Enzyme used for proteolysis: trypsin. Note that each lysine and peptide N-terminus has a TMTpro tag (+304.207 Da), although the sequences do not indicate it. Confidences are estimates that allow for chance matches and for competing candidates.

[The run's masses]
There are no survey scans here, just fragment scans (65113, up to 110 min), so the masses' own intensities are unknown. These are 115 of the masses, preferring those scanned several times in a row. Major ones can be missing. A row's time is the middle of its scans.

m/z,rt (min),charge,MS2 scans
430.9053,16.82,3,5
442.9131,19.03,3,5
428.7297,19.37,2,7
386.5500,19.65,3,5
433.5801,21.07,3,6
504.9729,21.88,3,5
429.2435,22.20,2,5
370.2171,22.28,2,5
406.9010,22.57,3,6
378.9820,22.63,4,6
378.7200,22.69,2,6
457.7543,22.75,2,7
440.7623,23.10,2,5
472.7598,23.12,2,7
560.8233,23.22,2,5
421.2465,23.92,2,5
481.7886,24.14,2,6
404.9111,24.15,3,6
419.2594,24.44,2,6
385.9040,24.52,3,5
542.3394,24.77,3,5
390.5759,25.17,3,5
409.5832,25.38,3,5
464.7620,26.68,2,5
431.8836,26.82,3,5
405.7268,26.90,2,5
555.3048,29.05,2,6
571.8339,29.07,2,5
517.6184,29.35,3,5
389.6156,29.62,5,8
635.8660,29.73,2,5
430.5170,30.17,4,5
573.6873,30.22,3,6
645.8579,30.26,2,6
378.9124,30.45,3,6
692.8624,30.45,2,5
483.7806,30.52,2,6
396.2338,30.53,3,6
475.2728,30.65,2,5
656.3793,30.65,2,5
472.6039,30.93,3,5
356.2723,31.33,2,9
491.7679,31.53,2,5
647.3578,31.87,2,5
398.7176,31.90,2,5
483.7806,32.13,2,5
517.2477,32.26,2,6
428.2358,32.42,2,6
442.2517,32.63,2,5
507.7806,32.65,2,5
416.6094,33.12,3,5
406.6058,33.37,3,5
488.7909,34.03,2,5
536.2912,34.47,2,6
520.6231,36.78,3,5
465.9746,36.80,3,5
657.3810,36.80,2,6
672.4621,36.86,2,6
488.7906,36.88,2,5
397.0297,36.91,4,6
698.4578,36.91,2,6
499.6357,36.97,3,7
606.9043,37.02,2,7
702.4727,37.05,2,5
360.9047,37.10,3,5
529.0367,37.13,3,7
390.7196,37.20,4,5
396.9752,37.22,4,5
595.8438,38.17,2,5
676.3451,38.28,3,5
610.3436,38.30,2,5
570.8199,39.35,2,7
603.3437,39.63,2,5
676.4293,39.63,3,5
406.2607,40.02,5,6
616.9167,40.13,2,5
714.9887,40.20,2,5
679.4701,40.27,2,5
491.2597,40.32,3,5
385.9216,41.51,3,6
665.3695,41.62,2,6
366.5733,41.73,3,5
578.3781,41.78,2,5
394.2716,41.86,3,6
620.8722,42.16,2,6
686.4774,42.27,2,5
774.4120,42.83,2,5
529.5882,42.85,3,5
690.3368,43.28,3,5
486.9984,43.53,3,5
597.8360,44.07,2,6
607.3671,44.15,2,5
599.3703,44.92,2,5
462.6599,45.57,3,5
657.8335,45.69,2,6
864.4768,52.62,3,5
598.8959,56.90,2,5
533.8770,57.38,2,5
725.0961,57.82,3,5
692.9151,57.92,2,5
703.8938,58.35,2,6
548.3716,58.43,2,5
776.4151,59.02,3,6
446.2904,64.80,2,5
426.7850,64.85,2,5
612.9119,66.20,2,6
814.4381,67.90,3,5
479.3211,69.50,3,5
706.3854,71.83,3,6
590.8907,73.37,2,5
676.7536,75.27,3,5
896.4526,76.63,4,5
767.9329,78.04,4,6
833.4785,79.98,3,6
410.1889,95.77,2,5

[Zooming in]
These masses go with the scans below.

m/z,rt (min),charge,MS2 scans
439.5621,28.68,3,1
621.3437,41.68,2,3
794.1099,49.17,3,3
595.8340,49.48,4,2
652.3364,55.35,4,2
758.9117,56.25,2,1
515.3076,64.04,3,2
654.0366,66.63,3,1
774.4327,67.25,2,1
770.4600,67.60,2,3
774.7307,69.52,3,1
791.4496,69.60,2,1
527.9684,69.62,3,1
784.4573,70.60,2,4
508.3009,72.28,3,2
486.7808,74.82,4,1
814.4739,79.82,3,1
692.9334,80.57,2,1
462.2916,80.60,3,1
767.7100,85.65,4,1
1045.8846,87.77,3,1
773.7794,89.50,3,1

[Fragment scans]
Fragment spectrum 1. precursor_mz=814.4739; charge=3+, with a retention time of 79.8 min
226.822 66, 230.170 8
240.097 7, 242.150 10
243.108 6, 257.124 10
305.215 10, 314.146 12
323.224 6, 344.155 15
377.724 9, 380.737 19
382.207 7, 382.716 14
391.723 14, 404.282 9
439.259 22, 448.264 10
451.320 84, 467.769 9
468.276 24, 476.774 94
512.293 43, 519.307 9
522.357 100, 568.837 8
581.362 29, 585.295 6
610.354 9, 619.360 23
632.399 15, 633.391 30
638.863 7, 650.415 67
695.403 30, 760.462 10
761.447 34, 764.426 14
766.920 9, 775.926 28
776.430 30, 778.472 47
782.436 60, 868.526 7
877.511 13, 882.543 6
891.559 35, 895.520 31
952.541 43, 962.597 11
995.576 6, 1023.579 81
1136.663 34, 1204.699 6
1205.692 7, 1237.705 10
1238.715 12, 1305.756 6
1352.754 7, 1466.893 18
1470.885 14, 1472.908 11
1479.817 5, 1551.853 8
Assignment: YINSLGALTGGQALQQAK - high, 99%
Peak labels: 451.32 [y1 +K]; 522.36 [y2 +A]; 650.42 [y3 +Q]; 778.47 [y4 +Q]; 891.56 [y5 +L]; 962.60 [y6 +A]; 1204.70 [y9 +GGQ]; 468.28 [b1 +Y]; 581.36 [b2 +I]; 695.40 [b3 +N]; 782.44 [b4 +S]; 895.52 [b5 +L]; 952.54 [b6 +G]; 1023.58 [b7 +A]; 1136.66 [b8 +L]; 1237.71 [b9 +T]; 1479.82 [b12 +GGQ]; 633.39 [y3-NH3]; 760.46 [y4-H2O]; 761.45 [y4-NH3]; 764.43 [b4-H2O]; 877.51 [b5-H2O]; 242.15 [LQ internal]; 243.11 [GGQ internal]; 257.12 [QQ internal]; 314.15 [GGQA internal]; 344.16 [TGGQ internal]; 305.22 [intact tag]; 1238.72 [b9 M+1]

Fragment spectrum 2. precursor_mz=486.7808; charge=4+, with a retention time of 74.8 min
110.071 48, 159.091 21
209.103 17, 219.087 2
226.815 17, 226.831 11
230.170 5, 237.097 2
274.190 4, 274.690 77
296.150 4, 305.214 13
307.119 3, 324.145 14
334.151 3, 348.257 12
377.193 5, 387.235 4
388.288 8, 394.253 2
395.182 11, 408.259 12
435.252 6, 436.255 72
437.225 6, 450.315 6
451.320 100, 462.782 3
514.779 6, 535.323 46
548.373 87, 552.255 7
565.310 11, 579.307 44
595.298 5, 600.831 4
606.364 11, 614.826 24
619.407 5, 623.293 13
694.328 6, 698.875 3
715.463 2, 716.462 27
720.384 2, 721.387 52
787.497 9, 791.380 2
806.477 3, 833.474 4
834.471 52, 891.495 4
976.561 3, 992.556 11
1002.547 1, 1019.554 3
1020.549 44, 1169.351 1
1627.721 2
Assignment: MVADLWHAPAPK - high, 99%
Peak labels: 451.32 [y1 +K]; 548.37 [y2 +P]; 274.69 [y2^2+]; 619.41 [y3 +A]; 716.46 [y4 +P]; 787.50 [y5 +A]; 394.25 [y5^2+]; 462.78 [y6^2+ +H]; 436.26 [b1 +M]; 535.32 [b2 +V]; 606.36 [b3 +A]; 721.39 [b4 +D]; 834.47 [b5 +L]; 1020.55 [b6 +W]; 579.31 [b7^2+ +H]; 614.83 [b8^2+ +A]; 698.88 [b10^2+ +PA]; 1002.55 [b6-H2O]; 408.26 [a1]; 806.48 [a5]; 992.56 [a6]; 209.10 [HA internal]; 296.15 [WH-CO internal]; 324.15 [WH internal]; 377.19 [HAPA internal]; 395.18 [WHA internal]; 552.26 [DLWH internal]; 110.07 [imm. H]; 159.09 [imm. W]; 305.21 [intact tag]

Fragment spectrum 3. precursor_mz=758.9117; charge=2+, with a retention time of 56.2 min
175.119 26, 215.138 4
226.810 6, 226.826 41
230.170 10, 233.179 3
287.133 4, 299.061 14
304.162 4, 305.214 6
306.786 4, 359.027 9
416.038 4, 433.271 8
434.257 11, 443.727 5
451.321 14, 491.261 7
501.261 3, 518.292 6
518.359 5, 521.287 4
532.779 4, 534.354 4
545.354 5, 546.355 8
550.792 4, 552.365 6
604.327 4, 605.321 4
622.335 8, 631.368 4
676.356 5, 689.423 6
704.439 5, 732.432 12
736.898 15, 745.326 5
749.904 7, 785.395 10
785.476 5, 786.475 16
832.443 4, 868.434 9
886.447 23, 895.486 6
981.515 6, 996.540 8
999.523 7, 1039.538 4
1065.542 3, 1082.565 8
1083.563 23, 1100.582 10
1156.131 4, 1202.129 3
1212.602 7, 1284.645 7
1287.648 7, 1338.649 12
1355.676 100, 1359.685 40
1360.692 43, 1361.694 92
Assignment: ESTYTITIER - high, 99%
Peak labels: 175.12 [y1 +R]; 304.16 [y2 +E]; 518.29 [y4 +TI]; 631.37 [y5 +I]; 732.43 [y6 +T]; 895.49 [y7 +Y]; 996.54 [y8 +T]; 1083.56 [y9 +S]; 434.26 [b1 +E]; 521.29 [b2 +S]; 622.34 [b3 +T]; 785.40 [b4 +Y]; 886.45 [b5 +T]; 999.52 [b6 +I]; 1100.58 [b7 +T]; 287.13 [y2-NH3]; 501.26 [y4-NH3]; 1065.54 [y9-H2O]; 604.33 [b3-H2O]; 868.43 [b5-H2O]; 981.52 [b6-H2O]; 1082.57 [b7-H2O]; 749.90 [parent-H2O^2+]; 305.21 [intact tag]

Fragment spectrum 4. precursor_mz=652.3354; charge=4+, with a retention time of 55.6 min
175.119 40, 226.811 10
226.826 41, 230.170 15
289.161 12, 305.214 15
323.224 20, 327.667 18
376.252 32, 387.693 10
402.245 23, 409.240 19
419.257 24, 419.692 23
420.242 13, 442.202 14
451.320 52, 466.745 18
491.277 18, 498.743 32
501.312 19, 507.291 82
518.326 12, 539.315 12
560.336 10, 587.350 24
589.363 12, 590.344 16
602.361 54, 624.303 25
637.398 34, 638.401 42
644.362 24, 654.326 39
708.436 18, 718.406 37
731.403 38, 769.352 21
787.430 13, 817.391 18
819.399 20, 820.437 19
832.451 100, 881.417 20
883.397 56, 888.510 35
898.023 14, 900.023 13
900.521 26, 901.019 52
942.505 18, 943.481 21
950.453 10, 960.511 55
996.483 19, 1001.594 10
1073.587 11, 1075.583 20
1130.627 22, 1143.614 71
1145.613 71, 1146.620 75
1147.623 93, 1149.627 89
Assignment: DAVTEFEQHRDEHAWK - fairly high, 90%
Peak labels: 451.32 [y1 +K]; 637.40 [y2 +W]; 708.44 [y3 +A]; 420.24 [b1 +D]; 491.28 [b2 +A]; 590.34 [b3 +V]; 820.44 [b5 +TE]; 881.42 [b12^2+]; 305.21 [intact tag]
Likely interfering peptide: NVAEVALER, 2+, precursor 652.88. Ions: 175.12 [y1]; 518.33 [b2]; 587.35 [y5]; 589.36 [b3]; 718.41 [b4]; 787.43 [y7]; 888.51 [b6]; 1001.59 [b7]

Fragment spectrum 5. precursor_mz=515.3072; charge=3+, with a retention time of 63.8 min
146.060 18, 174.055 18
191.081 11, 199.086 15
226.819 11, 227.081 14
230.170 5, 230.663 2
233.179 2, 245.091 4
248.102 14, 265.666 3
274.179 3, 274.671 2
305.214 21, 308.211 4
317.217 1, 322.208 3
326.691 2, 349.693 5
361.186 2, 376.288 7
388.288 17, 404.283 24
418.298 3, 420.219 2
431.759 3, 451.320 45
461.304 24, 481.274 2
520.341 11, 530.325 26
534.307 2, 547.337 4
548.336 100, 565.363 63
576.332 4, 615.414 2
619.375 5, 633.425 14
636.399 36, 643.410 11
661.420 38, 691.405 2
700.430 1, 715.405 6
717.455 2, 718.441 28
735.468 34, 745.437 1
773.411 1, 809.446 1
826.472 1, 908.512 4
Assignment: VGSLGW(kyn)ANK - fairly high, 90%
Peak labels: 451.32 [y1 +K]; 565.36 [y2 +N]; 636.40 [y3 +A]; 826.47 [y4 +W(kyn)]; 404.28 [b1 +V]; 461.30 [b2 +G]; 548.34 [b3 +S]; 661.42 [b4 +L]; 718.44 [b5 +G]; 908.51 [b6 +W(kyn)]; 274.67 [y2-NH3^2+]; 619.38 [y3-NH3]; 809.45 [y4-NH3]; 530.33 [b3-H2O]; 643.41 [b4-H2O]; 700.43 [b5-H2O]; 376.29 [a1]; 520.34 [a3]; 633.43 [a4]; 248.10 [GW(kyn) internal]; 361.19 [LGW(kyn) internal]; 305.21 [intact tag]

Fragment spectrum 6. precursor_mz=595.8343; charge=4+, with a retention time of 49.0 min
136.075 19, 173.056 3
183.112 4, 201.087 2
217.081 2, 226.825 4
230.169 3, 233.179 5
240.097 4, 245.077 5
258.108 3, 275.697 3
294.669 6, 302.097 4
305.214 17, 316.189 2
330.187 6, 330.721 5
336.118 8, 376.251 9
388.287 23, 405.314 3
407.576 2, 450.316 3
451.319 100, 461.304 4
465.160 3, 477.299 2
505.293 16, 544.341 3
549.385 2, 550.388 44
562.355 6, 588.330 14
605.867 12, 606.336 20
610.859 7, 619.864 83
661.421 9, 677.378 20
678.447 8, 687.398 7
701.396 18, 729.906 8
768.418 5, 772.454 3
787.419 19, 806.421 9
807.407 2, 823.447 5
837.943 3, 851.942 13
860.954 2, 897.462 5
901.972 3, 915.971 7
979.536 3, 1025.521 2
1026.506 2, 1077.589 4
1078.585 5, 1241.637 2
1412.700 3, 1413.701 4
Assignment: AETAEKYGDEQVK - high, 99%
Peak labels: 451.32 [y1 +K]; 550.39 [y2 +V]; 275.70 [y2^2+]; 678.45 [y3 +Q]; 979.54 [y6 +GDE]; 376.25 [b1 +A]; 505.29 [b2 +E]; 606.34 [b3 +T]; 677.38 [b4 +A]; 806.42 [b5 +E]; 619.86 [b6^2+ +K]; 701.40 [b7^2+ +Y]; 729.91 [b8^2+ +G]; 787.42 [b9^2+ +D]; 851.94 [b10^2+ +E]; 915.97 [b11^2+ +Q]; 661.42 [y3-NH3]; 588.33 [b3-H2O]; 610.86 [b6-H2O^2+]; 477.30 [a2]; 173.06 [GD internal]; 201.09 [AE internal]; 217.08 [DE-CO internal]; 240.10 [EQ-H2O internal]; 245.08 [DE internal]; 258.11 [EQ internal]; 302.10 [GDE internal]; 336.12 [YGD internal]; 465.16 [YGDE internal]; 544.34 [EK-H2O internal]; 562.36 [EK internal]; 768.42 [KYGD internal]; 136.08 [imm. Y]; 305.21 [intact tag]

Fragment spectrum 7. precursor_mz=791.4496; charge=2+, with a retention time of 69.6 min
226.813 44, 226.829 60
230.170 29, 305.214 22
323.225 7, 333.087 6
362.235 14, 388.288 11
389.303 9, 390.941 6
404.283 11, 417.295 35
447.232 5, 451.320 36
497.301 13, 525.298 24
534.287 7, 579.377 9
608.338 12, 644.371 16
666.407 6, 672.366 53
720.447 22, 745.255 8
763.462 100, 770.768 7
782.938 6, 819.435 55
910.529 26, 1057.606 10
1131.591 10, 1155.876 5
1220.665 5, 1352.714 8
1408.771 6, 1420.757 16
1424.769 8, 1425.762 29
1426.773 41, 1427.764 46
Assignment: GYFFPSQK - high, 99%
Peak labels: 451.32 [y1 +K]; 579.38 [y2 +Q]; 666.41 [y3 +S]; 763.46 [y4 +P]; 910.53 [y5 +F]; 1057.61 [y6 +F]; 1220.67 [y7 +Y]; 362.24 [b1 +G]; 525.30 [b2 +Y]; 672.37 [b3 +F]; 819.44 [b4 +F]; 497.30 [a2]; 644.37 [a3]; 782.94 [parent-NH3^2+]; 305.21 [intact tag]

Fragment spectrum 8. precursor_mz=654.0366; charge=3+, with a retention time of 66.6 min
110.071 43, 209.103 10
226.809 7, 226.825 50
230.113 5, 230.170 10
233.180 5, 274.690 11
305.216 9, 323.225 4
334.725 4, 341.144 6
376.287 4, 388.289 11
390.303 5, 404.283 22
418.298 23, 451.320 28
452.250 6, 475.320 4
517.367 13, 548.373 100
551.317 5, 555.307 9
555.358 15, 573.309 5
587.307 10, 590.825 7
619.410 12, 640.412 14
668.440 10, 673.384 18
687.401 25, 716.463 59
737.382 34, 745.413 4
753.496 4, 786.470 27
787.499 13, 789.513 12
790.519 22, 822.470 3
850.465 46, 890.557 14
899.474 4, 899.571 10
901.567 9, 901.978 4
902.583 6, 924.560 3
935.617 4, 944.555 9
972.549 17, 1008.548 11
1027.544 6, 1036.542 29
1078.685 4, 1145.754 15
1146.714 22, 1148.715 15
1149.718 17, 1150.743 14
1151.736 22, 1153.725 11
Relative to scan 2, this peptide measures about 15.99 Da heavier. The peaks in common include scan 2's y1, y2, y2^2+, y3, y4 and y5. Moved by the same mass: scan 2's b1 to 452.25, b2 to 551.32, b4 to 737.38, b5 to 850.47, b6 to 1036.54.
Assignment: M(ox)VADLWHAPAPK - high, 99%
Peak labels: 451.32 [y1 +K]; 548.37 [y2 +P]; 274.69 [y2^2+]; 619.41 [y3 +A]; 716.46 [y4 +P]; 787.50 [y5 +A]; 924.56 [y6 +H]; 452.25 [b1 +M(ox)]; 551.32 [b2 +V]; 737.38 [b4 +AD]; 850.47 [b5 +L]; 1036.54 [b6 +W]; 587.31 [b7^2+ +H]; 673.38 [b4-CH4SO]; 786.47 [b5-CH4SO]; 972.55 [b6-CH4SO]; 822.47 [a5]; 1008.55 [a6]; 209.10 [HA internal]; 110.07 [imm. H]; 305.22 [intact tag]

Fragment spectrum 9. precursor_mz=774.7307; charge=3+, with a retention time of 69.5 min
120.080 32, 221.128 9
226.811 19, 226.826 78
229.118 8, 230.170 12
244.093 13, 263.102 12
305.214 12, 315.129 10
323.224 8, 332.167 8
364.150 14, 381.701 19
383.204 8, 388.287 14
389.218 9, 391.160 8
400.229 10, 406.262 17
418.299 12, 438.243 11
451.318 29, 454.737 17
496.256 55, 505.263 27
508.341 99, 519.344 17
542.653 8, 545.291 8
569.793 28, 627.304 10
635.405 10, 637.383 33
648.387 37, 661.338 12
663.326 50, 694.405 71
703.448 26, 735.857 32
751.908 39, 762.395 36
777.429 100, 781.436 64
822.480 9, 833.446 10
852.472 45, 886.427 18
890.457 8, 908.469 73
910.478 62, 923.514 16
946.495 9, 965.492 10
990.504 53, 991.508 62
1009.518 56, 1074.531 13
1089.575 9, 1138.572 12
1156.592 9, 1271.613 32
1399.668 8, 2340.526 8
Assignment: TIEEMTFDQAASGEGK - high, 99%
Peak labels: 451.32 [y1 +K]; 508.34 [y2 +G]; 637.38 [y3 +E]; 694.41 [y4 +G]; 781.44 [y5 +S]; 852.47 [y6 +A]; 923.51 [y7 +A]; 406.26 [b1 +T]; 519.34 [b2 +I]; 648.39 [b3 +E]; 777.43 [b4 +E]; 908.47 [b5 +M]; 1009.52 [b6 +T]; 1156.59 [b7 +F]; 1271.61 [b8 +D]; 1399.67 [b9 +Q]; 890.46 [b5-H2O]; 991.51 [b6-H2O]; 1138.57 [b7-H2O]; 244.09 [DQ internal]; 263.10 [FD internal]; 315.13 [DQA internal]; 364.15 [TFD internal]; 391.16 [FDQ internal]; 120.08 [imm. F]; 305.21 [intact tag]

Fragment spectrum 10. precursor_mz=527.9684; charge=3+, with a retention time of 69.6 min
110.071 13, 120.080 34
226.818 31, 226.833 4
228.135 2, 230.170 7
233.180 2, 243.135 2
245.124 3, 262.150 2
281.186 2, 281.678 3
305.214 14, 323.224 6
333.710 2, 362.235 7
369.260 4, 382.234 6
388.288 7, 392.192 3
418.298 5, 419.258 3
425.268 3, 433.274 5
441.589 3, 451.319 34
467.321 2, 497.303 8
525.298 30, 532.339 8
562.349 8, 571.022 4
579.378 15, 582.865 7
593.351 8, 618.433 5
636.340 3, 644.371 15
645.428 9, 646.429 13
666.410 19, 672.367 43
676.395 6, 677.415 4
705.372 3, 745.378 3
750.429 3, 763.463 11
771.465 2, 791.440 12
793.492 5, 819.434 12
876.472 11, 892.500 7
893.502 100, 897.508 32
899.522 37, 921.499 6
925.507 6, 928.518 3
The same neutral mass as scan 7, in a different charge state and at about the same time. The peaks in common include scan 7's b1, b2, b3, b4, y1, y2, y3 and y4.
Assignment: GYFFPSQK - high, 99%
Peak labels: 451.32 [y1 +K]; 579.38 [y2 +Q]; 666.41 [y3 +S]; 333.71 [y3^2+]; 763.46 [y4 +P]; 382.23 [y4^2+]; 362.24 [b1 +G]; 525.30 [b2 +Y]; 672.37 [b3 +F]; 819.43 [b4 +F]; 562.35 [y2-NH3]; 281.68 [y2-NH3^2+]; 893.50 [y5-NH3]; 497.30 [a2]; 644.37 [a3]; 791.44 [a4]; 120.08 [imm. F]; 305.21 [intact tag]

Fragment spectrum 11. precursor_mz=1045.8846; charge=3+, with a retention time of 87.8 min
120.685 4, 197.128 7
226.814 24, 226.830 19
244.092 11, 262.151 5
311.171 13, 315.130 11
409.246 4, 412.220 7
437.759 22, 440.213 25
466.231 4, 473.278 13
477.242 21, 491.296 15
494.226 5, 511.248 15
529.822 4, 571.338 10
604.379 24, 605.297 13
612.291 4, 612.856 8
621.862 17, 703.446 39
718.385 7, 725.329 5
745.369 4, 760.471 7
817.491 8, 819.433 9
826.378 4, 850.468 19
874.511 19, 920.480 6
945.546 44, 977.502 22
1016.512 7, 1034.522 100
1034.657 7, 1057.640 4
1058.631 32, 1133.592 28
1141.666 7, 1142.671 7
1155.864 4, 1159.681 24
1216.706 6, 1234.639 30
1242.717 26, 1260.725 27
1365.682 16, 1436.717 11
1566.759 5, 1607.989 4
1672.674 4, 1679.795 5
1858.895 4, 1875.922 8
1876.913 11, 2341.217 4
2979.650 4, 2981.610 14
Assignment: WLVGGGALTTPVNEAMTVGGTTLQSQSR - high, 99%
Peak labels: 262.15 [y2 +SR]; 477.24 [y4 +SQ]; 605.30 [y5 +Q]; 718.39 [y6 +L]; 819.43 [y7 +T]; 920.48 [y8 +T]; 977.50 [y9 +G]; 1034.52 [y10 +G]; 1133.59 [y11 +V]; 1234.64 [y12 +T]; 1365.68 [y13 +M]; 1436.72 [y14 +A]; 1679.80 [y16 +NE]; 1875.92 [y18 +PV]; 491.30 [b1 +W]; 604.38 [b2 +L]; 703.45 [b3 +V]; 760.47 [b4 +G]; 817.49 [b5 +G]; 874.51 [b6 +G]; 945.55 [b7 +A]; 1058.63 [b8 +L]; 1159.68 [b9 +T]; 1260.73 [b10 +T]; 1016.51 [y10-H2O]; 1858.90 [y18-NH3]; 1141.67 [b9-H2O]; 1242.72 [b10-H2O]; 197.13 [PV internal]; 244.09 [NE internal]; 311.17 [PVN internal]; 315.13 [NEA internal]; 412.22 [TPVN internal]; 440.21 [PVNE internal]; 511.25 [PVNEA internal]; 1142.67 [b9-H2O M+1]; 1876.91 [y18 M+1]

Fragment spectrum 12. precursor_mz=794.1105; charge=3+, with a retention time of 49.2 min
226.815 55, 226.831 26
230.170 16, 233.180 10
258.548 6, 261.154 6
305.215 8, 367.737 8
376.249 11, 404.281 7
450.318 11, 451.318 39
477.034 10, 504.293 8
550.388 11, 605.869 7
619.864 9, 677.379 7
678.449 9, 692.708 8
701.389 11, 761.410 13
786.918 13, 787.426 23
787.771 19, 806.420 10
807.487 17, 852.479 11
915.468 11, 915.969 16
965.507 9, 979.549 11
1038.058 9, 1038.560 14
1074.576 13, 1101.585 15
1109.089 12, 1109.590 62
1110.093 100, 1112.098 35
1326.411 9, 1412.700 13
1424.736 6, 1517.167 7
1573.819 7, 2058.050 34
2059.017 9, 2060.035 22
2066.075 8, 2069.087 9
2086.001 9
Same neutral mass as scan 6, in a different charge state and at about the same time. The peaks in common include scan 6's b6^2+, b7^2+, b9^2+, b11^2+, y1, y2, y3 and y6.
Assignment: AETAEKYGDEQVK - high, 99%
Peak labels: 451.32 [y1 +K]; 550.39 [y2 +V]; 678.45 [y3 +Q]; 807.49 [y4 +E]; 979.55 [y6 +GD]; 852.48 [y9^2+ +EKY]; 376.25 [b1 +A]; 677.38 [b4 +ETA]; 806.42 [b5 +E]; 619.86 [b6^2+ +K]; 701.39 [b7^2+ +Y]; 1573.82 [b9 +GD]; 787.43 [b9^2+]; 915.97 [b11^2+ +EQ]; 965.51 [b12^2+ +V]; 305.22 [intact tag]

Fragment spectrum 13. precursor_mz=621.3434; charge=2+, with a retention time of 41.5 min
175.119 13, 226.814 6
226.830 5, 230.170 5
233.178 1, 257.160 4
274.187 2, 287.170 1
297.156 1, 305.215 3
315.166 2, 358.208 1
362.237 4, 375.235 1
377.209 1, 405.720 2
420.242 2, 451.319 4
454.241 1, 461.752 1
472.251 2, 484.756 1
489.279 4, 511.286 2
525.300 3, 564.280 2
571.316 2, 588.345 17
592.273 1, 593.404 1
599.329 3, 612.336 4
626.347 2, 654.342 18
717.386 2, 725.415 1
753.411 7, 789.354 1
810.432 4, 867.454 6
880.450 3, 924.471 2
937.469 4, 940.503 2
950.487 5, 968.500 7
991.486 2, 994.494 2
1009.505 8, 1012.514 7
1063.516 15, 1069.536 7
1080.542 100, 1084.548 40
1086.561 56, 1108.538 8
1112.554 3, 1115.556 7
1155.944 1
Assignment: GYEVGGTVR - high, 99%
Peak labels: 175.12 [y1 +R]; 274.19 [y2 +V]; 375.24 [y3 +T]; 489.28 [y5 +GG]; 588.35 [y6 +V]; 717.39 [y7 +E]; 880.45 [y8 +Y]; 362.24 [b1 +G]; 525.30 [b2 +Y]; 654.34 [b3 +E]; 753.41 [b4 +V]; 810.43 [b5 +G]; 867.45 [b6 +G]; 968.50 [b7 +T]; 257.16 [y2-NH3]; 358.21 [y3-NH3]; 472.25 [y5-NH3]; 571.32 [y6-NH3]; 950.49 [b7-H2O]; 626.35 [a3]; 725.42 [a4]; 940.50 [a7]; 612.34 [parent-H2O^2+]; 315.17 [VGGT internal]; 305.22 [intact tag]

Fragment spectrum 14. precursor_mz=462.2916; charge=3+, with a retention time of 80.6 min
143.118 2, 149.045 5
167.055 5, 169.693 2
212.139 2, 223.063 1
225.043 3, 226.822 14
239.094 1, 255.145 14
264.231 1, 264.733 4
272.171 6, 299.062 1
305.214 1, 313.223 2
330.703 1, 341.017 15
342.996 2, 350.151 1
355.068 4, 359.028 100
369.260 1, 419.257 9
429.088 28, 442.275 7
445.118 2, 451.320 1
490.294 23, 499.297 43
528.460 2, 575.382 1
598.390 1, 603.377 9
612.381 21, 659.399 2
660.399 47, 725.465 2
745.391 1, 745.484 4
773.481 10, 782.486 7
Assignment: NALGILGGIPR - high, 99%
Peak labels: 272.17 [y2 +PR]; 442.28 [y4 +GI]; 499.30 [y5 +G]; 612.38 [y6 +L]; 725.47 [y7 +I]; 782.49 [y8 +G]; 419.26 [b1 +N]; 490.29 [b2 +A]; 603.38 [b3 +L]; 660.40 [b4 +G]; 773.48 [b5 +I]; 255.15 [y2-NH3]; 575.38 [a3]; 745.48 [a5]; 305.21 [intact tag]

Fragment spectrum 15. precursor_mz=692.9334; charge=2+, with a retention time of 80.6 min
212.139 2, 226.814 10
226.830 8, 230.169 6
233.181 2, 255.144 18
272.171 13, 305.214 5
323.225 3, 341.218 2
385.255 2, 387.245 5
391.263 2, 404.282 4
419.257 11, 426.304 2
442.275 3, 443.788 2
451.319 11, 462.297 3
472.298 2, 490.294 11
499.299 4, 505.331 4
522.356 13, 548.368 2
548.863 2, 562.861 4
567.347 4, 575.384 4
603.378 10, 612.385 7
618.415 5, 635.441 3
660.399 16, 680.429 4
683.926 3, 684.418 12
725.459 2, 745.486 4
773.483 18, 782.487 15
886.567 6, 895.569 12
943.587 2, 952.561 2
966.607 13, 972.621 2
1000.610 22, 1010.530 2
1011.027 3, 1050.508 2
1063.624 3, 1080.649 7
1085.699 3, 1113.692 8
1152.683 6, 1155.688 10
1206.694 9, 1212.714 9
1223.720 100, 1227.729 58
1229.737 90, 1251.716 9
Same neutral mass as scan 14, in a different charge state and at about the same time. Recurring here: scan 14's b4, b5, y2, y4, y5, y6, y7 and y8.
Assignment: NALGILGGIPR - high, 99%
Peak labels: 272.17 [y2 +PR]; 385.26 [y3 +I]; 442.28 [y4 +G]; 499.30 [y5 +G]; 612.39 [y6 +L]; 725.46 [y7 +I]; 782.49 [y8 +G]; 895.57 [y9 +L]; 966.61 [y10 +A]; 419.26 [b1 +N]; 490.29 [b2 +A]; 603.38 [b3 +L]; 660.40 [b4 +G]; 773.48 [b5 +I]; 886.57 [b6 +L]; 943.59 [b7 +G]; 1000.61 [b8 +G]; 1113.69 [b9 +I]; 255.14 [y2-NH3]; 391.26 [a1]; 462.30 [a2]; 575.38 [a3]; 745.49 [a5]; 972.62 [a8]; 1085.70 [a9]; 683.93 [parent-H2O^2+]; 684.42 [parent-NH3^2+]; 341.22 [GILG internal]; 305.21 [intact tag]

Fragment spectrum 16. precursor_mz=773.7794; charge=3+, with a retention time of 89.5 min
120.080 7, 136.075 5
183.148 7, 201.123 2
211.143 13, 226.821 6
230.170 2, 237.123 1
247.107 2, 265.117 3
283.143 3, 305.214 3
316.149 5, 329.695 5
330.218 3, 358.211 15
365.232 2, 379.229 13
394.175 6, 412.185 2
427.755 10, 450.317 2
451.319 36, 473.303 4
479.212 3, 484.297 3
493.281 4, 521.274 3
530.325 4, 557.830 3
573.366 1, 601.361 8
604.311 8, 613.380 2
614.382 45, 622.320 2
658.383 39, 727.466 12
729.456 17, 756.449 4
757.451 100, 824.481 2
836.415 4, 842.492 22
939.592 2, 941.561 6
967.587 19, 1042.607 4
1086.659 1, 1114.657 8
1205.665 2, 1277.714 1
Assignment: PAGAGVPLFYTVDLYK - high, 99%
Peak labels: 451.32 [y1 +K]; 614.38 [y2 +Y]; 727.47 [y3 +L]; 842.49 [y4 +D]; 941.56 [y5 +V]; 1042.61 [y6 +T]; 1205.67 [y7 +Y]; 473.30 [b2 +PA]; 530.33 [b3 +G]; 601.36 [b4 +A]; 658.38 [b5 +G]; 757.45 [b6 +V]; 967.59 [b8 +PL]; 1114.66 [b9 +F]; 1277.71 [b10 +Y]; 824.48 [y4-H2O]; 573.37 [a4]; 729.46 [a6]; 939.59 [a8]; 1086.66 [a9]; 183.15 [PL-CO internal]; 201.12 [TV internal]; 211.14 [PL internal]; 237.12 [YT-CO internal]; 247.11 [YT-H2O internal]; 265.12 [YT internal]; 316.15 [TVD internal]; 358.21 [PLF internal]; 394.18 [FYT-H2O internal]; 412.19 [FYT internal]; 479.21 [YTVD internal]; 521.27 [PLFY internal]; 622.32 [PLFYT internal]; 120.08 [imm. F]; 136.08 [imm. Y]; 305.21 [intact tag]

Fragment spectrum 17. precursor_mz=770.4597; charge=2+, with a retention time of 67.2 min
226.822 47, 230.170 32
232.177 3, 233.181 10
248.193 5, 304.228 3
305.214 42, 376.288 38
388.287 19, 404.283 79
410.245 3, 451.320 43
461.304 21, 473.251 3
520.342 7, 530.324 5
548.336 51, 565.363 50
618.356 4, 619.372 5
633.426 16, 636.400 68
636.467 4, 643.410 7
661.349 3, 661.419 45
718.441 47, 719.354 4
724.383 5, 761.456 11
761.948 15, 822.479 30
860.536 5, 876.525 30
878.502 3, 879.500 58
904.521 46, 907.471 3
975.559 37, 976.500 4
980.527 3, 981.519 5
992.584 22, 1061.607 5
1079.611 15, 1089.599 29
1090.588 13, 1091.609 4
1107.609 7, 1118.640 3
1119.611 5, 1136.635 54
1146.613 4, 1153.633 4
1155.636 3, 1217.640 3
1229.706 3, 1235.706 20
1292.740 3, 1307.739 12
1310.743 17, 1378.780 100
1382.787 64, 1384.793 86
Compared with scan 5, this peptide measures about 3.99 Da lighter. The peaks in common include that scan's b1, b2, b3, b4, b5, y1, y2 and y3. Moved by the same mass: scan 5's b6 to 904.52, y4 to 822.48.
Assignment: VGSLGWANK - high, 99%
Peak labels: 451.32 [y1 +K]; 565.36 [y2 +N]; 636.40 [y3 +A]; 822.48 [y4 +W]; 879.50 [y5 +G]; 992.58 [y6 +L]; 1079.61 [y7 +S]; 1136.64 [y8 +G]; 404.28 [b1 +V]; 461.30 [b2 +G]; 548.34 [b3 +S]; 661.42 [b4 +L]; 718.44 [b5 +G]; 904.52 [b6 +W]; 975.56 [b7 +A]; 1089.60 [b8 +N]; 619.37 [y3-NH3]; 1061.61 [y7-H2O]; 1119.61 [y8-NH3]; 530.32 [b3-H2O]; 643.41 [b4-H2O]; 376.29 [a1]; 520.34 [a3]; 633.43 [a4]; 876.53 [a6]; 761.46 [parent-H2O^2+]; 761.95 [parent-NH3^2+]; 305.21 [intact tag]

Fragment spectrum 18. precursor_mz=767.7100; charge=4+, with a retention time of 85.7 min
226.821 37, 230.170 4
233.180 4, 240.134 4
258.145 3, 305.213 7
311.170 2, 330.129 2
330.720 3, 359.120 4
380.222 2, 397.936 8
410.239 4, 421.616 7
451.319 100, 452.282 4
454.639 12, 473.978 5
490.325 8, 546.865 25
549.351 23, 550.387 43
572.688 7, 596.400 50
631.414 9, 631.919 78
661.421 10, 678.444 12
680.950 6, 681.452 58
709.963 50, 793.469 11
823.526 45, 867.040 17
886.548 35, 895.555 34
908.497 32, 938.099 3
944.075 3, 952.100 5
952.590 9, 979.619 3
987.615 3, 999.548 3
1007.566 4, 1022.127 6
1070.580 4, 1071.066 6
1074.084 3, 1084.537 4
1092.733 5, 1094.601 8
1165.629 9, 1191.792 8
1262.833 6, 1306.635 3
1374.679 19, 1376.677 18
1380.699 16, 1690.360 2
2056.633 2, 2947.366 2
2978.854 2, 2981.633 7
Assignment: EKILVAVGNISGIASVDDQVK - high, 99%
Peak labels: 451.32 [y1 +K]; 550.39 [y2 +V]; 678.44 [y3 +Q]; 793.47 [y4 +D]; 908.50 [y5 +D]; 1007.57 [y6 +V]; 1094.60 [y7 +S]; 1165.63 [y8 +A]; 490.33 [b3^2+ +EKI]; 1092.73 [b4 +L]; 546.87 [b4^2+]; 1191.79 [b5 +V]; 596.40 [b5^2+]; 1262.83 [b6 +A]; 631.92 [b6^2+]; 681.45 [b7^2+ +V]; 709.96 [b8^2+ +G]; 823.53 [b10^2+ +NI]; 867.04 [b11^2+ +S]; 895.56 [b12^2+ +G]; 952.10 [b13^2+ +I]; 987.62 [b14^2+ +A]; 661.42 [y3-NH3]; 886.55 [b12-H2O^2+]; 1022.13 [b15-H2O^2+]; 240.13 [ISG-H2O internal]; 258.15 [ISG internal]; 330.13 [VDD internal]; 359.12 [DDQ internal]; 305.21 [intact tag]

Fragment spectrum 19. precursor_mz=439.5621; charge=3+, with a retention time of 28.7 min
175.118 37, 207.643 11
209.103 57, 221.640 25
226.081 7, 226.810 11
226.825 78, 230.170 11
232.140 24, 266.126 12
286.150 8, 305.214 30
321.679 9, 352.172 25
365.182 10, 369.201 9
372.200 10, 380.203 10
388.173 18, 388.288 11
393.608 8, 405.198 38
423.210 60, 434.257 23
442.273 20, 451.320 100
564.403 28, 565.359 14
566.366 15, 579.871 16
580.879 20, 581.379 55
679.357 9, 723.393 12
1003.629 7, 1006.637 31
Assignment: not identified

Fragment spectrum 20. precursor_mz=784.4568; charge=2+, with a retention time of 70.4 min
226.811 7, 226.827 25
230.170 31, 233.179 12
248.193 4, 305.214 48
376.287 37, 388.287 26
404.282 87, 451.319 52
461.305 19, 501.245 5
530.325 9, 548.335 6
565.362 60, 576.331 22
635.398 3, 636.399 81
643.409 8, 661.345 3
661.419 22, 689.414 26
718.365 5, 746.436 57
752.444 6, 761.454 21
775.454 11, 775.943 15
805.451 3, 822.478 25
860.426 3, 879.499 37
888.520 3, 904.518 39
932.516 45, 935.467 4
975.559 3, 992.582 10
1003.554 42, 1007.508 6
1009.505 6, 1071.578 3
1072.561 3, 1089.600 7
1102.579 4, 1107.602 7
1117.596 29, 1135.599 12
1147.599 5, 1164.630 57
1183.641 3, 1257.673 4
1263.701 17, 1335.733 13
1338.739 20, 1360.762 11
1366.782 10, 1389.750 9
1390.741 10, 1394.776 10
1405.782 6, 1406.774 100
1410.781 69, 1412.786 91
Compared with scan 17, this peptide measures about 27.99 Da heavier. Recurring here: that scan's b1, b2, y1, y2, y3, y4, y5 and y6. Shifted by that mass: scan 17's b3 to 576.33, b4 to 689.41, b5 to 746.44, b6 to 932.52, b7 to 1003.55.
Assignment: VGS(fo)LGWANK - fairly high, 90%
Peak labels: 451.32 [y1 +K]; 565.36 [y2 +N]; 636.40 [y3 +A]; 822.48 [y4 +W]; 879.50 [y5 +G]; 992.58 [y6 +L]; 1107.60 [y7 +S(fo)]; 1164.63 [y8 +G]; 404.28 [b1 +V]; 461.31 [b2 +G]; 576.33 [b3 +S(fo)]; 689.41 [b4 +L]; 746.44 [b5 +G]; 932.52 [b6 +W]; 1003.55 [b7 +A]; 1117.60 [b8 +N]; 805.45 [y4-NH3]; 975.56 [y6-NH3]; 1089.60 [y7-H2O]; 1147.60 [y8-NH3]; 376.29 [a1]; 548.34 [a3]; 661.42 [a4]; 904.52 [a6]; 775.45 [parent-H2O^2+]; 775.94 [parent-NH3^2+]; 305.21 [intact tag]

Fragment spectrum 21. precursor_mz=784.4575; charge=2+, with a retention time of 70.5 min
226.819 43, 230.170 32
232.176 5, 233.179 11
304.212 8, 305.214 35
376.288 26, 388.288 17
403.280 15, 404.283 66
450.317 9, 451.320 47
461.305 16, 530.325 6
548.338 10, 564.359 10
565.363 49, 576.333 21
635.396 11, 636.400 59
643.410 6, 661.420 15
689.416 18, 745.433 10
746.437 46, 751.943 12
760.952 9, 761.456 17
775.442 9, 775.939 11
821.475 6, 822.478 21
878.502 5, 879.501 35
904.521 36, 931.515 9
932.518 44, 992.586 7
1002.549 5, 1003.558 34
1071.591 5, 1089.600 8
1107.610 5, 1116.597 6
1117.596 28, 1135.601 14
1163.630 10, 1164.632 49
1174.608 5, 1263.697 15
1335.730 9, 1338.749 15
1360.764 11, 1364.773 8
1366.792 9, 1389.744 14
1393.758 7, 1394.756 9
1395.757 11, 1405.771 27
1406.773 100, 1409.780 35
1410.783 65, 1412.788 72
Same precursor as scan 20 and at about the same time. Shared peaks include that scan's y1, y2, y3, y4, y5, y6, y7 and y8.
Assignment: VGS(fo)LGWANK - fairly high, 90%
Peak labels: 451.32 [y1 +K]; 565.36 [y2 +N]; 636.40 [y3 +A]; 822.48 [y4 +W]; 879.50 [y5 +G]; 992.59 [y6 +L]; 1107.61 [y7 +S(fo)]; 1164.63 [y8 +G]; 404.28 [b1 +V]; 461.31 [b2 +G]; 576.33 [b3 +S(fo)]; 689.42 [b4 +L]; 746.44 [b5 +G]; 932.52 [b6 +W]; 1003.56 [b7 +A]; 1117.60 [b8 +N]; 1089.60 [y7-H2O]; 376.29 [a1]; 548.34 [a3]; 661.42 [a4]; 904.52 [a6]; 775.94 [parent-NH3^2+]; 305.21 [intact tag]

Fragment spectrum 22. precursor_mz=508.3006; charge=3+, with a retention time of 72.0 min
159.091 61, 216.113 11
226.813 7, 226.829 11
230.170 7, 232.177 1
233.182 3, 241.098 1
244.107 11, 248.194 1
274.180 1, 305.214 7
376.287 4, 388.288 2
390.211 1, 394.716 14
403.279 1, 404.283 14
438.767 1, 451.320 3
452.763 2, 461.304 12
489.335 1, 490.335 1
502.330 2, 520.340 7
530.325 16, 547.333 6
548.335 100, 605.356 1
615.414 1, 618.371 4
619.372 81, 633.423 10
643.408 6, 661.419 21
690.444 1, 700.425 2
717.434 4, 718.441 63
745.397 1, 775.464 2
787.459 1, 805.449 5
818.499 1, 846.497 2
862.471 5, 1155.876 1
Against scan 17, the neutral mass is about 17.02 Da lighter. The peaks in common include scan 17's b1, b2, b3, b4, b5 and y1. Moved by the same mass: that scan's y3 to 619.37, y4 to 805.45, y5 to 862.47.
Assignment: VGSLGWAN(-nh3)K - medium, 70%
Peak labels: 451.32 [y1 +K]; 619.37 [y3 +AN(-nh3)]; 805.45 [y4 +W]; 862.47 [y5 +G]; 404.28 [b1 +V]; 461.30 [b2 +G]; 548.34 [b3 +S]; 661.42 [b4 +L]; 718.44 [b5 +G]; 394.72 [y4-NH3^2+]; 530.33 [b3-H2O]; 643.41 [b4-H2O]; 700.43 [b5-H2O]; 376.29 [a1]; 520.34 [a3]; 633.42 [a4]; 690.44 [a5]; 216.11 [GW-CO internal]; 244.11 [GW internal]; 159.09 [imm. W]; 305.21 [intact tag]

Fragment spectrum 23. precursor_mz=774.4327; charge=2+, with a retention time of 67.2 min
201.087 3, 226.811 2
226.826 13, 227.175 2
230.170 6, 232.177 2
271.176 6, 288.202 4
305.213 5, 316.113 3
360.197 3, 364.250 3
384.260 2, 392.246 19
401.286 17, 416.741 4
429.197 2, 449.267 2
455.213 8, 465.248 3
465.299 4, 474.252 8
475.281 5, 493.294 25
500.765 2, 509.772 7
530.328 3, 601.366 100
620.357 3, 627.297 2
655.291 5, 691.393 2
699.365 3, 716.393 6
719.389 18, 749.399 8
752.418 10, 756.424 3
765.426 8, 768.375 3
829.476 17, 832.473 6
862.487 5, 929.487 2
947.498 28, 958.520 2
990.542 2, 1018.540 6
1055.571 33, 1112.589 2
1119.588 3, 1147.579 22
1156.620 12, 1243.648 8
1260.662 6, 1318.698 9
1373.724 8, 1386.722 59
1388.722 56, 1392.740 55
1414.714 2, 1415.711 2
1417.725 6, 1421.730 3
Assignment: STPELDAEILR - high, 99%
Peak labels: 288.20 [y2 +LR]; 401.29 [y3 +I]; 530.33 [y4 +E]; 601.37 [y5 +A]; 716.39 [y6 +D]; 829.48 [y7 +L]; 958.52 [y8 +E]; 1055.57 [y9 +P]; 1156.62 [y10 +T]; 392.25 [b1 +S]; 493.29 [b2 +T]; 719.39 [b4 +PE]; 832.47 [b5 +L]; 947.50 [b6 +D]; 1018.54 [b7 +A]; 1147.58 [b8 +E]; 1260.66 [b9 +I]; 271.18 [y2-NH3]; 384.26 [y3-NH3]; 699.37 [y6-NH3]; 475.28 [b2-H2O]; 929.49 [b6-H2O]; 364.25 [a1]; 465.30 [a2]; 691.39 [a4]; 990.54 [a7]; 1119.59 [a8]; 765.43 [parent-H2O^2+]; 201.09 [AE internal]; 227.18 [IL internal]; 316.11 [DAE internal]; 429.20 [ELDA internal]; 455.21 [PELD internal]; 655.29 [PELDAE internal]; 305.21 [intact tag]

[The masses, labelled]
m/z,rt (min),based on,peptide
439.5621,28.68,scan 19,not assigned
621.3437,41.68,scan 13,GYEVGGTVR
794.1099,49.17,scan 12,AETAEKYGDEQVK
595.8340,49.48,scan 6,AETAEKYGDEQVK
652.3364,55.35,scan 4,DAVTEFEQHRDEHAWK
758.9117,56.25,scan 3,ESTYTITIER
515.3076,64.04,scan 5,VGSLGW(kyn)ANK
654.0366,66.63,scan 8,M(ox)VADLWHAPAPK
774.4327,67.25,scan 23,STPELDAEILR
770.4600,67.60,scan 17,VGSLGWANK
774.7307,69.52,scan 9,TIEEMTFDQAASGEGK
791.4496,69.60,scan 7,GYFFPSQK
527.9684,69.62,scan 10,GYFFPSQK
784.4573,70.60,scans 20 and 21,VGS(fo)LGWANK
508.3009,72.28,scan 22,VGSLGWAN(-nh3)K (uncertain)
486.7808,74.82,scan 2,MVADLWHAPAPK
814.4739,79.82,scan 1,YINSLGALTGGQALQQAK
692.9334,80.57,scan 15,NALGILGGIPR
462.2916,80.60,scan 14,NALGILGGIPR
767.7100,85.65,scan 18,EKILVAVGNISGIASVDDQVK
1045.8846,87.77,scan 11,WLVGGGALTTPVNEAMTVGGTTLQSQSR
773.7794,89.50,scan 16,PAGAGVPLFYTVDLYK